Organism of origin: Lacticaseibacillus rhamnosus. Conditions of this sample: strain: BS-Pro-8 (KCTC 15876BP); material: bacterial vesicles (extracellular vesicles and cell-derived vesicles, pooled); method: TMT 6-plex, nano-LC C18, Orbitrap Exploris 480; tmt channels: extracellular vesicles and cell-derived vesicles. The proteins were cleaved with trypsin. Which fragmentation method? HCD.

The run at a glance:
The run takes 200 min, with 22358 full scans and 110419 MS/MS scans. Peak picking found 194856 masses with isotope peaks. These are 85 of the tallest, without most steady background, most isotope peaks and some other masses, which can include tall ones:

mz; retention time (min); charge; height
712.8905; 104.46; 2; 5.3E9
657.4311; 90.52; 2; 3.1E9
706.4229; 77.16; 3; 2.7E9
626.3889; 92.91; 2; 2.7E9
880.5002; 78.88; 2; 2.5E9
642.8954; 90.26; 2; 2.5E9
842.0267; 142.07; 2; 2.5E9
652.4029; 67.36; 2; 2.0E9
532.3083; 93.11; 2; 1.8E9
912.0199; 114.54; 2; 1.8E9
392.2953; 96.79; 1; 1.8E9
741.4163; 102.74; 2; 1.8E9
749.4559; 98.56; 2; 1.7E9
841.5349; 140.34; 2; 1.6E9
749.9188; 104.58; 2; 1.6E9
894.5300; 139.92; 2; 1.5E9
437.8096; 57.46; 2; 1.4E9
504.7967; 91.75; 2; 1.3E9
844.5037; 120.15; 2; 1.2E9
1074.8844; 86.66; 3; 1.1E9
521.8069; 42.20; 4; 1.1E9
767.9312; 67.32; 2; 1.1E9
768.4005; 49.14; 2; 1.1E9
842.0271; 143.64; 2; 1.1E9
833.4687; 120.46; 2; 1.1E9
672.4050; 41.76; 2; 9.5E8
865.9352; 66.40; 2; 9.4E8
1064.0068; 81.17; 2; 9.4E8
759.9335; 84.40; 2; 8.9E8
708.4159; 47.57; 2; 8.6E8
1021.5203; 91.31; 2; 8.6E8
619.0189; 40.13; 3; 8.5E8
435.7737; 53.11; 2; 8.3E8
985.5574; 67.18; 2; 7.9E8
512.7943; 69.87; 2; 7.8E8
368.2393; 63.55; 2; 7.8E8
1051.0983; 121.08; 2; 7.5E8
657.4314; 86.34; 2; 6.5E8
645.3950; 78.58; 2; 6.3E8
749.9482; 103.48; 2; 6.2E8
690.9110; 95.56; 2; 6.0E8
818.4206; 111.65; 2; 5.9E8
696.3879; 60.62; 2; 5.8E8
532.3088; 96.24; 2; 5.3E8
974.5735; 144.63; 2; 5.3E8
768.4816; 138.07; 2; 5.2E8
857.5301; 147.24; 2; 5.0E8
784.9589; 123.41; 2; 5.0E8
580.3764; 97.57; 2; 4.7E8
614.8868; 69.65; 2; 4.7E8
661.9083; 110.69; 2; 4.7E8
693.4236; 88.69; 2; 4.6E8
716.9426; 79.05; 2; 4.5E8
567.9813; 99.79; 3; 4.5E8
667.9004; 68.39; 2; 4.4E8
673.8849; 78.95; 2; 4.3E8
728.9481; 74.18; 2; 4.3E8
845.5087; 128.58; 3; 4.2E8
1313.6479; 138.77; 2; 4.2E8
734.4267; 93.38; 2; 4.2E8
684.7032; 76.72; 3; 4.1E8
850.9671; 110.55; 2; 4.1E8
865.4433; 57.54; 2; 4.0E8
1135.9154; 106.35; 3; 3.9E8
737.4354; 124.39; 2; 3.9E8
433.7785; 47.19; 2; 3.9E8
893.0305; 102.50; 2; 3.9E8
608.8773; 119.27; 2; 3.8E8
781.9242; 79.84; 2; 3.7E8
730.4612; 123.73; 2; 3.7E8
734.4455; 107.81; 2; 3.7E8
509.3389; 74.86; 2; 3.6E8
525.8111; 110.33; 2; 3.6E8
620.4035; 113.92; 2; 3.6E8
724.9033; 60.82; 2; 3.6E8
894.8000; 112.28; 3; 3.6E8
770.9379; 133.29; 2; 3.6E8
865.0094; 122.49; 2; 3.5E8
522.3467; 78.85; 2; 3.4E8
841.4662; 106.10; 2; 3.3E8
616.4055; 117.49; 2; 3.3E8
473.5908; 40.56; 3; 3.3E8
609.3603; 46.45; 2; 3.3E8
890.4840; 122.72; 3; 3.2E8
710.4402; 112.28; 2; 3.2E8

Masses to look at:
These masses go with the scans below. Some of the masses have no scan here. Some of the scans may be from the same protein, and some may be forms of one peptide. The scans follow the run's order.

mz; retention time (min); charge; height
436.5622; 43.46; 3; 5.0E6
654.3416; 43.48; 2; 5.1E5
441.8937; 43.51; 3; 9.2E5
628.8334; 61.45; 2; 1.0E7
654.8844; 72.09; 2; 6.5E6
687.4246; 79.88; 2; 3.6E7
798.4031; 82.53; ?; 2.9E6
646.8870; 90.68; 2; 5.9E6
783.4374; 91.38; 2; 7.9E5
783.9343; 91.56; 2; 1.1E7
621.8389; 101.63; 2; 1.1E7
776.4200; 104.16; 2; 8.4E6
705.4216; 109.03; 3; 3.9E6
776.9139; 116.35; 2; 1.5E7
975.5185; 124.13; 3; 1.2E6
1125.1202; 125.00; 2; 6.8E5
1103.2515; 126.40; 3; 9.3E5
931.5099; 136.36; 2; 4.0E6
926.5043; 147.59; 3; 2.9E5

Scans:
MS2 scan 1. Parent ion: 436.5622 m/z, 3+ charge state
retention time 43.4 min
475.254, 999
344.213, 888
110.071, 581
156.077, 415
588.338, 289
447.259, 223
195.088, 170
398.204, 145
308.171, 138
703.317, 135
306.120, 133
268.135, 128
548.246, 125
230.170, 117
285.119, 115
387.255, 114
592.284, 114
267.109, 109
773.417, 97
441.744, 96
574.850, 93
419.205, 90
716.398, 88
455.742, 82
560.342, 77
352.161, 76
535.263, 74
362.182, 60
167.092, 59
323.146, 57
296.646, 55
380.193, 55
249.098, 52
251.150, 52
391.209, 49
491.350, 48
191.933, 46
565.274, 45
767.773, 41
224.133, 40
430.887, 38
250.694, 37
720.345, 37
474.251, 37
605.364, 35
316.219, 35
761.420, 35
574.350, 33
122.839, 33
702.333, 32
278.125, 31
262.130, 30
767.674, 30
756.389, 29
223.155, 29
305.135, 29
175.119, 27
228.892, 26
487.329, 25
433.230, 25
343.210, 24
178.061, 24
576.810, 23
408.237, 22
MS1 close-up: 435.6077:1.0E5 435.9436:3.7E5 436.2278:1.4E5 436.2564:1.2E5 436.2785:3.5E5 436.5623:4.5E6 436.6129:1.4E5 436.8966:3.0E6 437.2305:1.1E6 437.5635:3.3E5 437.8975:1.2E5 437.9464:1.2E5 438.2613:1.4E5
Best match: (tmt)-NMIQGHLEH
How sure: 0.99
Assigned peaks: y(1) (156.077); y(2) (285.119); y(3) (398.204); y(4) (535.263); y(4)^2 (268.135); y(5) (592.284); y(5)^2 (296.646); y(6) (720.345); b(1) (344.213); b(2) (475.254); b(3) (588.338); b(4) (716.398); b(5) (773.417); b(6)^2 (455.742); b(8)^2 (576.810); y(2)-H2O (267.109); y(3)-H2O (380.193); y(6)-H2O (702.333); y(6)-NH3 (703.317); y(6)-NH3^2 (352.161); b(5)-NH3 (756.389); a(1) (316.219); a(2) (447.259); a(3) (560.342); prec-NH3^3 (430.887); internal-GH-CO (167.092); internal-GH (195.088); internal-HL-CO (223.155); internal-HL (251.150); internal-GHL (308.171); internal-QGH (323.146); imm(H) (110.071); intact tag (230.170)

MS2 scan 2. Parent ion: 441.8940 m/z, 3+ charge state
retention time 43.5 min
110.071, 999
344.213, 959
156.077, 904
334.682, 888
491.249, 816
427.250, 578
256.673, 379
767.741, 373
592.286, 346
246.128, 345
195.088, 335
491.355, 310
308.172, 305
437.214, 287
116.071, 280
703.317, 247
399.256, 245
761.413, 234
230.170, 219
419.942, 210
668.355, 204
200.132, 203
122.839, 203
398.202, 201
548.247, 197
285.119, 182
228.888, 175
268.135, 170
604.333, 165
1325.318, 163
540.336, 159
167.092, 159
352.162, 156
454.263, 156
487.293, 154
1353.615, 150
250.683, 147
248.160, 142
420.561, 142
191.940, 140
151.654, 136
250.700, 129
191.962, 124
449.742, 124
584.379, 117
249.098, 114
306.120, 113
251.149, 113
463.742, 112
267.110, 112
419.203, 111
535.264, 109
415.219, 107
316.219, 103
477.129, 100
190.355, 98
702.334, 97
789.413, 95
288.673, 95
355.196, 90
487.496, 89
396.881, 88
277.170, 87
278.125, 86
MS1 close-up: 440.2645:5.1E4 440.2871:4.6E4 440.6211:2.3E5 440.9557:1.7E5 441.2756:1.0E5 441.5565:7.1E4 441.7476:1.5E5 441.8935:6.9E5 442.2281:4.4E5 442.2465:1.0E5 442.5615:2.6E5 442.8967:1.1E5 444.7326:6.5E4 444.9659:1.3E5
Against scan 1, this peptide measures about 16.00 Da heavier. The peaks in common include scan 1's b(1), y(1), y(2), y(3), y(4), y(4)^2 and y(5). Shifted by that mass, divided by the ion's charge: scan 1's b(2) to 491.249, b(3) to 604.333, b(5) to 789.413, b(6)^2 to 463.742.
Best match: (tmt)-NM(ox)IQGHLEH
How sure: 0.99
Assigned peaks: y(1) (156.077); y(2) (285.119); y(3) (398.202); y(4) (535.264); y(4)^2 (268.135); y(5) (592.286); b(1) (344.213); b(2) (491.249); b(3) (604.333); b(5) (789.413); b(6)^2 (463.742); y(2)-H2O (267.110); y(6)-H2O (702.334); y(6)-NH3 (703.317); y(6)-NH3^2 (352.162); b(2)-CH4SO (427.250); b(3)-CH4SO (540.336); a(1) (316.219); a(5) (761.413); prec-CH4SO^3 (420.561); internal-GHL (308.172); internal-GHLE (437.214); imm(H) (110.071); intact tag (230.170)

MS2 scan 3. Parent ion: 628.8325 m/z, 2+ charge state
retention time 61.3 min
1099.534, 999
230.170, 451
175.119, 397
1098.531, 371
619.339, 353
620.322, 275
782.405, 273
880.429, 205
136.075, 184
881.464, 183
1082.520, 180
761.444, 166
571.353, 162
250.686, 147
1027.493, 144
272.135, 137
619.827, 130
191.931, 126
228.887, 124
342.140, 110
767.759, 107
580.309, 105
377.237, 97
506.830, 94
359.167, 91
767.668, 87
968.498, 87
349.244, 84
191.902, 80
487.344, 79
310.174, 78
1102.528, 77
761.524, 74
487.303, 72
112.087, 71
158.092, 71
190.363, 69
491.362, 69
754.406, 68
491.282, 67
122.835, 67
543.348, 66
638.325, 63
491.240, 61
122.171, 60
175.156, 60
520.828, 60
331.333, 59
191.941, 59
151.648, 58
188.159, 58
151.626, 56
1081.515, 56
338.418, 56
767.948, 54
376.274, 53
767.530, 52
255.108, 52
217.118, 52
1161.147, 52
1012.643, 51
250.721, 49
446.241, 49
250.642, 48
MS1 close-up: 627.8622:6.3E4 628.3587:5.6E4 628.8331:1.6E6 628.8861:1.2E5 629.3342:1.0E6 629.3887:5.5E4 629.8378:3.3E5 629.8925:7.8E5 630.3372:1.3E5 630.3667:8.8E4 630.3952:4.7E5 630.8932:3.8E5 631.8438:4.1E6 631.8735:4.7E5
Best match: (tmt)-FNQYVSNR
How sure: 0.99
Assigned peaks: y(1) (175.119); y(5) (638.325); y(7) (880.429); b(1) (377.237); b(2) (491.282); b(3) (619.339); b(4) (782.405); b(5) (881.464); b(6) (968.498); y(1)-NH3 (158.092); y(2)-NH3 (272.135); y(3)-NH3 (359.167); a(1) (349.244); a(4) (754.406); prec-H2O^2 (619.827); prec-NH3^2 (620.322); imm(R-NH3) (112.087); imm(Y) (136.075); intact tag (230.170)

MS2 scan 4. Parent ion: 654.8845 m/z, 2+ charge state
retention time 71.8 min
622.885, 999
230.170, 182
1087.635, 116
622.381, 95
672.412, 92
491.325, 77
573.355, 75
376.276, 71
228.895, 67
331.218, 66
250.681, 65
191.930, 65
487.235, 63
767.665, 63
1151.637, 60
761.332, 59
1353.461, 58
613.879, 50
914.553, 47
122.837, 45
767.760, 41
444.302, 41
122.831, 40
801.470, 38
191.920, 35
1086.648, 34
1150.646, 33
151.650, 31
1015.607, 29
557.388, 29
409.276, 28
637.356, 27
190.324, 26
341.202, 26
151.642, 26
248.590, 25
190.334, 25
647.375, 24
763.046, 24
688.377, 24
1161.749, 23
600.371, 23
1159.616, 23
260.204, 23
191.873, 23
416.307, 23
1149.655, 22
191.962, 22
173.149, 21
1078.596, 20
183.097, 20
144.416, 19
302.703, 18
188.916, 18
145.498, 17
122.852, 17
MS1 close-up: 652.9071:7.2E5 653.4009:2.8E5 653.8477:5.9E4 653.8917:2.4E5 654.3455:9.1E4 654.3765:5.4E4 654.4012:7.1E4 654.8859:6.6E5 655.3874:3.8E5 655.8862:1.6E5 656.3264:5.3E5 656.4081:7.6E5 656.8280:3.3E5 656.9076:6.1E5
Best match: (tmt)-TILDGGM(ox)K(tmt)
How sure: 0.90
Assigned peaks: y(1) (376.276); y(4) (637.356); b(1) (331.218); b(2) (444.302); b(3) (557.388); b(4) (672.412); y(4)-CH4SO (573.355); y(6)-CH4SO (801.470); y(7)-CH4SO (914.553); a(2) (416.307); prec-CH4SO^2 (622.885); intact tag (230.170)

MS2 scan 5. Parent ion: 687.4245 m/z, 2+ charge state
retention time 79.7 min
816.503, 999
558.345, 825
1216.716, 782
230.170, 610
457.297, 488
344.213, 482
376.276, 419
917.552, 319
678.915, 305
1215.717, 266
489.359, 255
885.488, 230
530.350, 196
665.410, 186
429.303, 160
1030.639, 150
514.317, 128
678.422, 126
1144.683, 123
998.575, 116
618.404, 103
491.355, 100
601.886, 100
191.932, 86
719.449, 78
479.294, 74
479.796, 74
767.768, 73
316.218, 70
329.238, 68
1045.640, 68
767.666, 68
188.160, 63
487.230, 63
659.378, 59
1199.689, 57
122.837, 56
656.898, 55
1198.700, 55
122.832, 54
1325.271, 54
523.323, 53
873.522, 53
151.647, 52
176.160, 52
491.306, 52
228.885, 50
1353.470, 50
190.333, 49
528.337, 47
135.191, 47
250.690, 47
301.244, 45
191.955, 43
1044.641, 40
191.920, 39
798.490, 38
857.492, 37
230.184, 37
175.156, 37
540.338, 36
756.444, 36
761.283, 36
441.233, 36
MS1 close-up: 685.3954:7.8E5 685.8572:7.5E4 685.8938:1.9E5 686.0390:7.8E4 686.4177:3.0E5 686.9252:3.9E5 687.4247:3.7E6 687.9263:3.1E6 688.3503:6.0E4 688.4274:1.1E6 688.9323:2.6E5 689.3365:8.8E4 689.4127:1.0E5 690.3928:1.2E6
Best match: (tmt)-NLTPTEIK(tmt)
How sure: 0.99
Assigned peaks: y(1) (376.276); y(2) (489.359); y(3) (618.404); y(4) (719.449); y(5) (816.503); y(6) (917.552); y(7) (1030.639); b(1) (344.213); b(2) (457.297); b(3) (558.345); b(5) (756.444); b(6) (885.488); b(7) (998.575); y(5)-H2O (798.490); b(3)-H2O (540.338); a(1) (316.218); a(2) (429.303); a(3) (530.350); a(6) (857.492); prec-H2O^2 (678.422); prec-NH3^2 (678.915); internal-PTEI (441.233); intact tag (230.170)

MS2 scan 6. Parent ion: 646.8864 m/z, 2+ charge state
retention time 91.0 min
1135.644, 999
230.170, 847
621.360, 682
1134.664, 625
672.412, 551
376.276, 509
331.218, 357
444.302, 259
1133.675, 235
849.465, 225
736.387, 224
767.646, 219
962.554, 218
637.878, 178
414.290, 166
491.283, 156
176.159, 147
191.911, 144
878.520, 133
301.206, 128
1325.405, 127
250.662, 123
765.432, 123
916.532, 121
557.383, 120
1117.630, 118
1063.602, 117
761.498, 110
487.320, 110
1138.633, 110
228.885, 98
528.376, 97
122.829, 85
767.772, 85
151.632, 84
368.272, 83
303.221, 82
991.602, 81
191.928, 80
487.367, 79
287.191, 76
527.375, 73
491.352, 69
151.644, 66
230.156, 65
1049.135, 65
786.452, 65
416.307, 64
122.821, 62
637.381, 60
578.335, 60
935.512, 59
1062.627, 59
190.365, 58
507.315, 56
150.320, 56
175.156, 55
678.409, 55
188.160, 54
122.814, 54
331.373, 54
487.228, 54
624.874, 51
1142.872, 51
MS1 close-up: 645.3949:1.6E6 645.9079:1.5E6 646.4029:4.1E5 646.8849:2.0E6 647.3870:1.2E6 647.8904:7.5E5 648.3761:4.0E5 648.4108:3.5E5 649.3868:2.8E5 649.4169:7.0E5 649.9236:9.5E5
Compared with scan 4, this peptide measures about 16.00 Da lighter. Recurring here: scan 4's b(1), b(2), b(3), b(4) and y(1). Shifted by that mass: scan 4's y(4) to 621.360.
Best match: (tmt)-TILDGGMK(tmt)
How sure: 0.99
Assigned peaks: y(1) (376.276); y(2) (507.315); y(4) (621.360); y(5) (736.387); y(6) (849.465); y(7) (962.554); b(1) (331.218); b(2) (444.302); b(3) (557.383); b(4) (672.412); b(6) (786.452); a(1) (303.221); a(2) (416.307); prec-H2O^2 (637.878); intact tag (230.170)

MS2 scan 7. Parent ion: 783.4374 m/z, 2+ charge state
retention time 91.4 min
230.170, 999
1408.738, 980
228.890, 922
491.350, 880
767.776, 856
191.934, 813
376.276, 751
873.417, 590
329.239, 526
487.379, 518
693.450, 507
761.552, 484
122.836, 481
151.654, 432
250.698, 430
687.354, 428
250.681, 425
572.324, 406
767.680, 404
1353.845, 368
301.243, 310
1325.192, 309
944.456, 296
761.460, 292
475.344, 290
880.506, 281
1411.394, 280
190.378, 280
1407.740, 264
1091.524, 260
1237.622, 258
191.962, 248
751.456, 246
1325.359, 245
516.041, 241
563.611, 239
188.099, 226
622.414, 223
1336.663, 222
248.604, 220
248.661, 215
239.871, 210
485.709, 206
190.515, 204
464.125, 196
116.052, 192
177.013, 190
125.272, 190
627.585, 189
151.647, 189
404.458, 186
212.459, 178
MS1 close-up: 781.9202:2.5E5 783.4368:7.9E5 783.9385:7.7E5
Best match: (tmt)-VQDDADAFVK(tmt)
How sure: 0.99
Assigned peaks: y(1) (376.276); y(2) (475.344); y(3) (622.414); y(4) (693.450); y(9) (1237.622); b(1) (329.239); b(3) (572.324); b(4) (687.354); b(6) (873.417); b(7) (944.456); b(8) (1091.524); a(1) (301.243); intact tag (230.170)

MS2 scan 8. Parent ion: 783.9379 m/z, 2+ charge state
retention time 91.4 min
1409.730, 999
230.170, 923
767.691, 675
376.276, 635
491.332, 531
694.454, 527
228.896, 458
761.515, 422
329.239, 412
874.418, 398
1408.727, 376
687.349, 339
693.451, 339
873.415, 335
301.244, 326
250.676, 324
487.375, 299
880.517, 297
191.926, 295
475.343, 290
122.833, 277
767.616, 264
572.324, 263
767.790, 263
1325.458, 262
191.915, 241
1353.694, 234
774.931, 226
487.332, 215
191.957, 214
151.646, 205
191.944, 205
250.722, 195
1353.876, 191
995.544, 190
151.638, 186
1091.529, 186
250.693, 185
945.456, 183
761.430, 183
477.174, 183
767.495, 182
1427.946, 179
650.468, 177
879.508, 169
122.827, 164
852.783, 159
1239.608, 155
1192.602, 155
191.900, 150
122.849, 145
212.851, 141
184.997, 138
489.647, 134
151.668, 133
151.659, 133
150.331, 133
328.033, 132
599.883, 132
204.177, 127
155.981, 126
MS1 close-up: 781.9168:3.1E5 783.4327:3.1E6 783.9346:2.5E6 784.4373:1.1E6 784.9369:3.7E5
Best match: (tmt)-VQDDADAFVK(tmt) as its M+1 isotope
How sure: 0.99
Assigned peaks: y(1) (376.276); y(2) (475.343); y(4) (693.451); y(6) (879.508); b(1) (329.239); b(3) (572.324); b(4) (687.349); b(6) (873.415); b(8) (1091.529); a(1) (301.244); prec-NH3^2 (774.931); intact tag (230.170); y(4) M+1 (694.454); b(6) M+1 (874.418); y(6) M+1 (880.517)

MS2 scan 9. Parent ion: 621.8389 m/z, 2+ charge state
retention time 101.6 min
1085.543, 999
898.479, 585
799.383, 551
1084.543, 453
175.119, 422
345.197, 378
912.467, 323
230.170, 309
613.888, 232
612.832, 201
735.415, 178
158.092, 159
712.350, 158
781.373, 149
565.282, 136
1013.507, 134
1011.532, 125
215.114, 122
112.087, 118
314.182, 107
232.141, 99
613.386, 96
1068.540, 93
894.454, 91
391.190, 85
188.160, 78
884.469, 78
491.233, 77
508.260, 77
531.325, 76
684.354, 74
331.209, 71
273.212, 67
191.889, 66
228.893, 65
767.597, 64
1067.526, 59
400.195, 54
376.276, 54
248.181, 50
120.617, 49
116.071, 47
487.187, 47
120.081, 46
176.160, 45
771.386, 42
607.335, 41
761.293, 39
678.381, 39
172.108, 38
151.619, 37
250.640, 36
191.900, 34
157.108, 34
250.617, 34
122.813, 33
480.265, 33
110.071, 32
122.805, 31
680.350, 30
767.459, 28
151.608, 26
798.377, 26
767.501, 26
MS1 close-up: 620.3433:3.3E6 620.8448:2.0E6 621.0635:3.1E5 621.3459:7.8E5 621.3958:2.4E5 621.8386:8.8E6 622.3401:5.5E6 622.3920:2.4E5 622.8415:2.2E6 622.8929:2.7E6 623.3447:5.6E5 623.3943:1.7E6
Best match: (tmt)-DYGFSIVGR
How sure: 0.99
Assigned peaks: y(1) (175.119); y(2) (232.141); y(3) (331.209); y(5) (531.325); y(7) (735.415); y(8) (898.479); b(1) (345.197); b(2) (508.260); b(3) (565.282); b(4) (712.350); b(5) (799.383); b(6) (912.467); b(7) (1011.532); y(1)-H2O (157.108); y(1)-NH3 (158.092); y(2)-NH3 (215.114); y(3)-NH3 (314.182); b(5)-H2O (781.373); b(6)-H2O (894.454); a(2) (480.265); a(4) (684.354); a(5) (771.386); a(6) (884.469); prec-H2O^2 (612.832); imm(R-NH3) (112.087); imm(F) (120.081); intact tag (230.170)

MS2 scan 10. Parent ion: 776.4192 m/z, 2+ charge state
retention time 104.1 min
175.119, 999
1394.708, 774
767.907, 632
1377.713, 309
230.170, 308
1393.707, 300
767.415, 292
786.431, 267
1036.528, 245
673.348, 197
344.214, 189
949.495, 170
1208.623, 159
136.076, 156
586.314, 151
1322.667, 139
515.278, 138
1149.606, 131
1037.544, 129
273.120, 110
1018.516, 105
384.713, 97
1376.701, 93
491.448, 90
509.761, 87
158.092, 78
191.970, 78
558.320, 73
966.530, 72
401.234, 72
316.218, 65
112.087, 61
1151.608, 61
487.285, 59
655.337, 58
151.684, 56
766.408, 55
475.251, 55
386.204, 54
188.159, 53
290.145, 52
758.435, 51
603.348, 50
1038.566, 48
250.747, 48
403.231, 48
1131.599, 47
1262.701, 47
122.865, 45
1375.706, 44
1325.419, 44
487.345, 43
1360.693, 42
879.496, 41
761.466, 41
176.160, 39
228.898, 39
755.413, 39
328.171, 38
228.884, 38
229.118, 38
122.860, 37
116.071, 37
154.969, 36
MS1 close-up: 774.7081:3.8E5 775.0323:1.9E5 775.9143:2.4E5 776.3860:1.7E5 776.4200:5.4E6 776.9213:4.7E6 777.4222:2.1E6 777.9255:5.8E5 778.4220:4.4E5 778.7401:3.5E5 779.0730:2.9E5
Best match: (tmt)-NGNASLYSIIDR
How sure: 0.99
Assigned peaks: y(1) (175.119); y(2) (290.145); y(3) (403.231); y(5) (603.348); y(6) (766.408); y(7) (879.496); y(8) (966.530); y(10) (1151.608); y(11) (1208.623); b(1) (344.214); b(2) (401.234); b(3) (515.278); b(4) (586.314); b(5) (673.348); b(6) (786.431); b(7) (949.495); b(8) (1036.528); b(9) (1149.606); b(10) (1262.701); b(11) (1377.713); y(1)-NH3 (158.092); y(2)-NH3 (273.120); y(3)-NH3 (386.204); y(8)-NH3^2 (475.251); b(5)-H2O (655.337); b(8)-H2O (1018.516); b(9)-H2O (1131.599); b(11)-NH3 (1360.693); a(1) (316.218); a(3) (487.285); a(4) (558.320); a(6) (758.435); prec-H2O^2 (767.415); prec-NH3^2 (767.907); internal-ID (229.118); imm(R-NH3) (112.087); imm(Y) (136.076); intact tag (230.170)

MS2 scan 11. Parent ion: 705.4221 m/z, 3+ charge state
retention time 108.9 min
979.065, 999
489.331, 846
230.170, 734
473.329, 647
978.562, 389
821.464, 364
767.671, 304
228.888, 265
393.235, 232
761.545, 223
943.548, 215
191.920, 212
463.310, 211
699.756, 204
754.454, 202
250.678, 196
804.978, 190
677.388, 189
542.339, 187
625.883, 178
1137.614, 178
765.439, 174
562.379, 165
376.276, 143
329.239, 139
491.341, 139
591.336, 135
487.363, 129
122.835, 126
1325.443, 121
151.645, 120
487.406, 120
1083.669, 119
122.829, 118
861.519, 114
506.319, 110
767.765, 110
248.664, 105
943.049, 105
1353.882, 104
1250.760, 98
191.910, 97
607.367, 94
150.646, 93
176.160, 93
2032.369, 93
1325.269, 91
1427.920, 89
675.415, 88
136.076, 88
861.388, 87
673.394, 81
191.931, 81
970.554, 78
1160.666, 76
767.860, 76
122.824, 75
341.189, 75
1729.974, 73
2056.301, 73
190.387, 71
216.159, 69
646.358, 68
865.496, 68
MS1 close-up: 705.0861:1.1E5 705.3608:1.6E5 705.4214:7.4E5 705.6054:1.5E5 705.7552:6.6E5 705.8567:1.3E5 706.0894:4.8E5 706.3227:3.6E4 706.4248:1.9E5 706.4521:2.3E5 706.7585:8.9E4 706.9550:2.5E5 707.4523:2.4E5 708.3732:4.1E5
Best match: (tmt)-YLTGTVGTDFK(tmt)PK(tmt)
How sure: 0.99
Assigned peaks: y(1) (376.276); y(2) (473.329); y(4)^2 (489.331); y(7) (1250.760); y(7)^2 (625.883); y(8)^2 (675.415); y(10)^2 (754.454); y(11)^2 (804.978); y(12)^2 (861.519); b(1) (393.235); b(2) (506.319); b(3) (607.367); b(5) (765.439); b(9) (1137.614); b(11)^2 (821.464); prec-NH3^3 (699.756); imm(Y) (136.076); intact tag (230.170)

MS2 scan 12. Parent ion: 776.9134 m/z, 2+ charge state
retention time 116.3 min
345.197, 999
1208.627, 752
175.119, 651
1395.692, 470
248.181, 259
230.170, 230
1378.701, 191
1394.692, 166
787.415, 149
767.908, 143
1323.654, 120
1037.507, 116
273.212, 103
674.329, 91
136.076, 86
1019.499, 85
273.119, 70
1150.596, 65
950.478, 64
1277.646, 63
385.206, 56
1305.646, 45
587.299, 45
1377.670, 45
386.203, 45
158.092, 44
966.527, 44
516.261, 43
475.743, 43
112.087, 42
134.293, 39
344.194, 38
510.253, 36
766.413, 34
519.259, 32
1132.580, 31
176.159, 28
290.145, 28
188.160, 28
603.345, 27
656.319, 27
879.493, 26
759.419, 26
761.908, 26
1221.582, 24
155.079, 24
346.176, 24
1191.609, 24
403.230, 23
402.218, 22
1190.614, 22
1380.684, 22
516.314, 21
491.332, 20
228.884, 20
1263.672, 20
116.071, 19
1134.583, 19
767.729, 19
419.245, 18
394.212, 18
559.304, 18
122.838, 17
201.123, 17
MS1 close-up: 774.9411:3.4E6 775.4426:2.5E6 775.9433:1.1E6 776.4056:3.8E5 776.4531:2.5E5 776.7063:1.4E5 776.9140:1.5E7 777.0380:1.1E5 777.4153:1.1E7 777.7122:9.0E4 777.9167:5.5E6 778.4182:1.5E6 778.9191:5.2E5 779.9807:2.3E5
Against scan 10, this peptide measures about 0.99 Da heavier. Recurring here: that scan's y(1), y(2), y(3), y(5), y(6), y(7), y(8) and y(11). Moved by the same mass: that scan's b(1) to 345.197, b(2) to 402.218, b(3) to 516.261, b(4) to 587.299, b(5) to 674.329.
Best match: (tmt)-N(deam)GNASLYSIIDR
How sure: 0.99
Assigned peaks: y(1) (175.119); y(2) (290.145); y(3) (403.230); y(4) (516.314); y(5) (603.345); y(6) (766.413); y(7) (879.493); y(8) (966.527); y(11) (1208.627); b(1) (345.197); b(2) (402.218); b(3) (516.261); b(4) (587.299); b(5) (674.329); b(6) (787.415); b(7) (950.478); b(8) (1037.507); b(9) (1150.596); b(10) (1263.672); b(11) (1378.701); y(1)-NH3 (158.092); y(2)-NH3 (273.119); y(3)-NH3 (386.203); y(10)-NH3 (1134.583); y(11)-H2O (1190.614); y(11)-NH3 (1191.609); b(5)-H2O (656.319); b(8)-H2O (1019.499); b(9)-H2O (1132.580); a(4) (559.304); a(6) (759.419); prec-H2O^2 (767.908); internal-SL (201.123); imm(R-NH3) (112.087); imm(Y) (136.076); intact tag (230.170)

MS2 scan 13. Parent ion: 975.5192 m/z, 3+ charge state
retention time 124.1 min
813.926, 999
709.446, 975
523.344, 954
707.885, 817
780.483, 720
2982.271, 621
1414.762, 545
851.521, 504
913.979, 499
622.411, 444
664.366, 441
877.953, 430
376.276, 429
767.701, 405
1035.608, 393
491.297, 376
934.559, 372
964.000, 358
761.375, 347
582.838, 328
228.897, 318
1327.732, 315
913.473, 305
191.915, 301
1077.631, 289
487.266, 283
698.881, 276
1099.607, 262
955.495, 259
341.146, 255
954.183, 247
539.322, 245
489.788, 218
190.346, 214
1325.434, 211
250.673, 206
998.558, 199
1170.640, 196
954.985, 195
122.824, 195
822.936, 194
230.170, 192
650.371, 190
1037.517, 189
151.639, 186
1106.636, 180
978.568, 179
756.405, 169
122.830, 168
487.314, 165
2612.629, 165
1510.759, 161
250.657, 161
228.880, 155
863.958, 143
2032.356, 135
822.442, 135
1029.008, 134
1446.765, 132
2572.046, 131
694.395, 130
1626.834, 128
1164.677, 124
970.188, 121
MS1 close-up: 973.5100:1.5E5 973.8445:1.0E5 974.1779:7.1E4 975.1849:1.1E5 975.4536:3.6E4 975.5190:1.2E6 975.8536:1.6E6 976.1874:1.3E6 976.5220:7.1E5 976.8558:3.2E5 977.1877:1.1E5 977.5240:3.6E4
Best match: (tmt)-DK(tmt)FEVSYSPDQATM(ox)AASVFK(tmt)
How sure: 0.99
Assigned peaks: y(1) (376.276); y(2) (523.344); y(3) (622.411); y(4) (709.446); y(5) (780.483); y(6) (851.521); y(7) (998.558); y(8) (1099.607); y(9) (1170.640); b(4) (978.568); b(4)^2 (489.788); b(5) (1077.631); b(5)^2 (539.322); b(6) (1164.677); b(6)^2 (582.838); b(7) (1327.732); b(7)^2 (664.366); b(8) (1414.762); b(8)^2 (707.885); b(9)^2 (756.405); b(10) (1626.834); b(10)^2 (813.926); b(11)^2 (877.953); b(12)^2 (913.473); b(13)^2 (964.000); b(14)^2 (1037.517); y(7)-CH4SO (934.559); y(8)-CH4SO (1035.608); y(9)-CH4SO (1106.636); b(8)-H2O^2 (698.881); b(13)-H2O^2 (954.985); b(14)-NH3^2 (1029.008); prec-CH4SO^3 (954.183); internal-PDQ (341.146); intact tag (230.170); b(12)^2 M+1 (913.979); b(13)-H2O^2 M+1 (955.495)

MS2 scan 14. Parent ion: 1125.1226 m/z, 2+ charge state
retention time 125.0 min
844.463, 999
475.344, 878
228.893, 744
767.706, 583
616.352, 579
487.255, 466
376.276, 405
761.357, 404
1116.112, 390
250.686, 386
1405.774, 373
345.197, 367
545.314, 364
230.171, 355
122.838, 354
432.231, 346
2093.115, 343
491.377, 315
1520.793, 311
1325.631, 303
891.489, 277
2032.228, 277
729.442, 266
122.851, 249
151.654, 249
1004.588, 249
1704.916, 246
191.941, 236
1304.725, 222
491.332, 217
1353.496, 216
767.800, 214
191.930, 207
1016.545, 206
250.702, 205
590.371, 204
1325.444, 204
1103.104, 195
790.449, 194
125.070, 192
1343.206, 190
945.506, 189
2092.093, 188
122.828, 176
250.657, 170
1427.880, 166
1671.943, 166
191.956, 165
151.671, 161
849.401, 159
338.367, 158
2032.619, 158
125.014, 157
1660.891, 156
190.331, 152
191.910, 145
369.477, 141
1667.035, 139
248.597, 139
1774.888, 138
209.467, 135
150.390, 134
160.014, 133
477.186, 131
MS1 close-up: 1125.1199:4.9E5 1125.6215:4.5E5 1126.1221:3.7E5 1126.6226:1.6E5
Best match: (tmt)-DSIALDTATQLTAEDVK(tmt)
How sure: 0.99
Assigned peaks: y(1) (376.276); y(2) (475.344); y(3) (590.371); y(5) (790.449); y(6) (891.489); y(7) (1004.588); y(10) (1304.725); y(11) (1405.774); y(12) (1520.793); y(14) (1704.916); b(1) (345.197); b(2) (432.231); b(3) (545.314); b(4) (616.352); b(5) (729.442); b(6) (844.463); b(7) (945.506); b(8) (1016.545); b(15) (1774.888); prec-H2O^2 (1116.112); intact tag (230.171)

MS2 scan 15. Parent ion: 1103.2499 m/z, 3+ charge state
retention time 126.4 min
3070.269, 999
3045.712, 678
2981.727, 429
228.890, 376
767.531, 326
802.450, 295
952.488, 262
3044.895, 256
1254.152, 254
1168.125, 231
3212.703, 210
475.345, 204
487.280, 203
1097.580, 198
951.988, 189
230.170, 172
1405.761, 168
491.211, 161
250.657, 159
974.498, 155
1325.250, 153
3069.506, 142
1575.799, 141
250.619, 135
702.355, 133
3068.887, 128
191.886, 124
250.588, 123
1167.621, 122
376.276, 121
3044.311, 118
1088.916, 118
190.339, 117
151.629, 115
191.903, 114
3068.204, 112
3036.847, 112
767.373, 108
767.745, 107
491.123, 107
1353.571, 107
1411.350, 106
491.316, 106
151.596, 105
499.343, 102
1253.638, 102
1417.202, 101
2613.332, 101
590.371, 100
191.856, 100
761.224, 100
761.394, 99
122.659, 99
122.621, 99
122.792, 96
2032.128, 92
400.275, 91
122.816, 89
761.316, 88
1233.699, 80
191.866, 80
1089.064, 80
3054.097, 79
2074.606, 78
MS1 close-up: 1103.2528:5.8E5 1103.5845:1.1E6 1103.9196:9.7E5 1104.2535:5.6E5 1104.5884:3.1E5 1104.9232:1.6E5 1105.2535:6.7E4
Relative to scan 14, this peptide measures about 1058.50 Da heavier. Recurring here: scan 14's y(1), y(2), y(3) and y(11).
Best match: (tmt)-GLVTSN(deam)GDTGRDSIALDTATQLTAEDVK(tmt)
How sure: 0.85
Assigned peaks: y(1) (376.276); y(2) (475.345); y(3) (590.371); y(9) (1233.699); y(11) (1405.761); y(20)^2 (1167.621); y(22)^2 (1253.638); b(2) (400.275); b(3) (499.343); b(6) (802.450); b(8) (974.498); b(12)^2 (702.355); b(17)^2 (951.988); b(26)^2 (1417.202); prec-NH3^3 (1097.580); intact tag (230.170); b(17)^2 M+1 (952.488); y(20)^2 M+1 (1168.125)

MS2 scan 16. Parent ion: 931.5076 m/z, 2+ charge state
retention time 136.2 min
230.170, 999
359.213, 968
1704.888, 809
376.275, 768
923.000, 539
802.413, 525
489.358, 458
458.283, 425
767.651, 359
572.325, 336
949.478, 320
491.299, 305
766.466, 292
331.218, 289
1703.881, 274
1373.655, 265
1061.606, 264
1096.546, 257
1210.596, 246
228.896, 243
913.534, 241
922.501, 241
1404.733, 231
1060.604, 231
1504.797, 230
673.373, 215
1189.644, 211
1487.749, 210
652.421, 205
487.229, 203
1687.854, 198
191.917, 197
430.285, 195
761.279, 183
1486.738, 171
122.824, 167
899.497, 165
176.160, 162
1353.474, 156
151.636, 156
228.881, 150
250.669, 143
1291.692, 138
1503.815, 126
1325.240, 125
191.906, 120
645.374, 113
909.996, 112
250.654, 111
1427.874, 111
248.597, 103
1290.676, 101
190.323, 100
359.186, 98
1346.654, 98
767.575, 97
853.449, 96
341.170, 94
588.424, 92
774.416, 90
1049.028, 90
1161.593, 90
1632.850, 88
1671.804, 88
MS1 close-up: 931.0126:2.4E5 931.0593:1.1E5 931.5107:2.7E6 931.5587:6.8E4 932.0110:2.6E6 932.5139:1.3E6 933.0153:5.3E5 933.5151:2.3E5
Best match: (tmt)-EVNTEFFNYLK(tmt)
How sure: 0.99
Assigned peaks: y(1) (376.275); y(2) (489.358); y(3) (652.421); y(4) (766.466); y(5) (913.534); y(6) (1060.604); y(7) (1189.644); y(9) (1404.733); y(10) (1503.815); b(1) (359.213); b(2) (458.283); b(3) (572.325); b(4) (673.373); b(5) (802.413); b(6) (949.478); b(7) (1096.546); b(8) (1210.596); b(9) (1373.655); b(10) (1486.738); a(1) (331.218); a(2) (430.285); a(4) (645.374); a(5) (774.416); prec-H2O^2 (922.501); prec-NH3^2 (923.000); intact tag (230.170); y(6) M+1 (1061.606); b(10) M+1 (1487.749)

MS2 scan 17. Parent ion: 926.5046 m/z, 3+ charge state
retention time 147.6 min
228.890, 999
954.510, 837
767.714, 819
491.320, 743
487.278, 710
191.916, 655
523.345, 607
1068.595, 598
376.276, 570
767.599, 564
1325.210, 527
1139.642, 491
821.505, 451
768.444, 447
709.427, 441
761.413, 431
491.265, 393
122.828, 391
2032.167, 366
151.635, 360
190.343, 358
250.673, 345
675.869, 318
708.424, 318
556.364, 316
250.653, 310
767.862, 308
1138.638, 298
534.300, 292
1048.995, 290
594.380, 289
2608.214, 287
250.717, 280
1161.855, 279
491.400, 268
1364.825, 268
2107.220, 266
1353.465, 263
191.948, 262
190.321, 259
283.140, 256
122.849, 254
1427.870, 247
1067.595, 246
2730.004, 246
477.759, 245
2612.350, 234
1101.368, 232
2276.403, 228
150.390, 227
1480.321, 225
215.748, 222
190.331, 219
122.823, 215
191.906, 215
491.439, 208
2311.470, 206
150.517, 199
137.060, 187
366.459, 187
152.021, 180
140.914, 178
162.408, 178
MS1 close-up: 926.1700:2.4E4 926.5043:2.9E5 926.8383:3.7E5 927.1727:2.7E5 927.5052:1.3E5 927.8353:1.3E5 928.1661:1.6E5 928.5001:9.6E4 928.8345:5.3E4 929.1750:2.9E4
Best match: (tmt)-VLNPDGELAQTAEFGNALNAFK(tmt)
How sure: 0.90
Assigned peaks: y(1) (376.276); y(2) (523.345); y(3) (594.380); y(4) (708.424); y(5) (821.505); b(3) (556.364); b(5) (768.444); b(7) (954.510); b(8) (1067.595); b(9) (1138.638)

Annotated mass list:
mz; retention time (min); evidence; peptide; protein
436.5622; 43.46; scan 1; (tmt)-NMIQGHLEH; DUF1906 domain-containing protein (A0A853J0U9)
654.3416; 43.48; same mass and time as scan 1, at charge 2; (tmt)-NMIQGHLEH; DUF1906 domain-containing protein (A0A853J0U9)
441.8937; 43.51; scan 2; (tmt)-NM(ox)IQGHLEH; DUF1906 domain-containing protein (A0A853J0U9)
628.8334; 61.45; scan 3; (tmt)-FNQYVSNR; DUF1906 domain-containing protein (A0A853J0U9)
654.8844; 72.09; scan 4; (tmt)-TILDGGM(ox)K(tmt); DUF1906 domain-containing protein (A0A853J0U9)
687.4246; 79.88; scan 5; (tmt)-NLTPTEIK(tmt); DUF1906 domain-containing protein (A0A853J0U9)
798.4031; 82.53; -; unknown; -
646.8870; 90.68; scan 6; (tmt)-TILDGGMK(tmt); DUF1906 domain-containing protein (A0A853J0U9)
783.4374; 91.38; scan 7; (tmt)-VQDDADAFVK(tmt); DUF1906 domain-containing protein (A0A853J0U9)
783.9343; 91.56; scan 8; (tmt)-VQDDADAFVK(tmt) as its M+1 isotope; DUF1906 domain-containing protein (A0A853J0U9)
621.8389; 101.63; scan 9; (tmt)-DYGFSIVGR; DUF1906 domain-containing protein (A0A853J0U9)
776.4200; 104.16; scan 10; (tmt)-NGNASLYSIIDR; DUF1906 domain-containing protein (A0A853J0U9)
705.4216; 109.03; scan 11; (tmt)-YLTGTVGTDFK(tmt)PK(tmt); DUF1906 domain-containing protein (A0A853J0U9)
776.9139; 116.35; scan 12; (tmt)-N(deam)GNASLYSIIDR; DUF1906 domain-containing protein (A0A853J0U9)
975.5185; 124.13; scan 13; (tmt)-DK(tmt)FEVSYSPDQATM(ox)AASVFK(tmt); DUF1906 domain-containing protein (A0A853J0U9)
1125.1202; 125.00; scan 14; (tmt)-DSIALDTATQLTAEDVK(tmt); DUF1906 domain-containing protein (A0A853J0U9)
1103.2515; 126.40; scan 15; (tmt)-GLVTSN(deam)GDTGRDSIALDTATQLTAEDVK(tmt); DUF1906 domain-containing protein (A0A853J0U9)
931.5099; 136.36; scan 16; (tmt)-EVNTEFFNYLK(tmt); DUF1906 domain-containing protein (A0A853J0U9)
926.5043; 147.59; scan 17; (tmt)-VLNPDGELAQTAEFGNALNAFK(tmt); DUF1906 domain-containing protein (A0A853J0U9)

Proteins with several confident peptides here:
- Scans 1, 2, 3, 4, 5, 6, 7, 8, 9, 10, 11, 12, 13, 14, 15, 16 and 17: 13 peptides of DUF1906 domain-containing protein (H0N82_01480, A0A853J0U9). These scans cover residues 276-303, 307-344, 498-508, 510-519, 681-692, 703-710 and 725-775 of its 775 residues.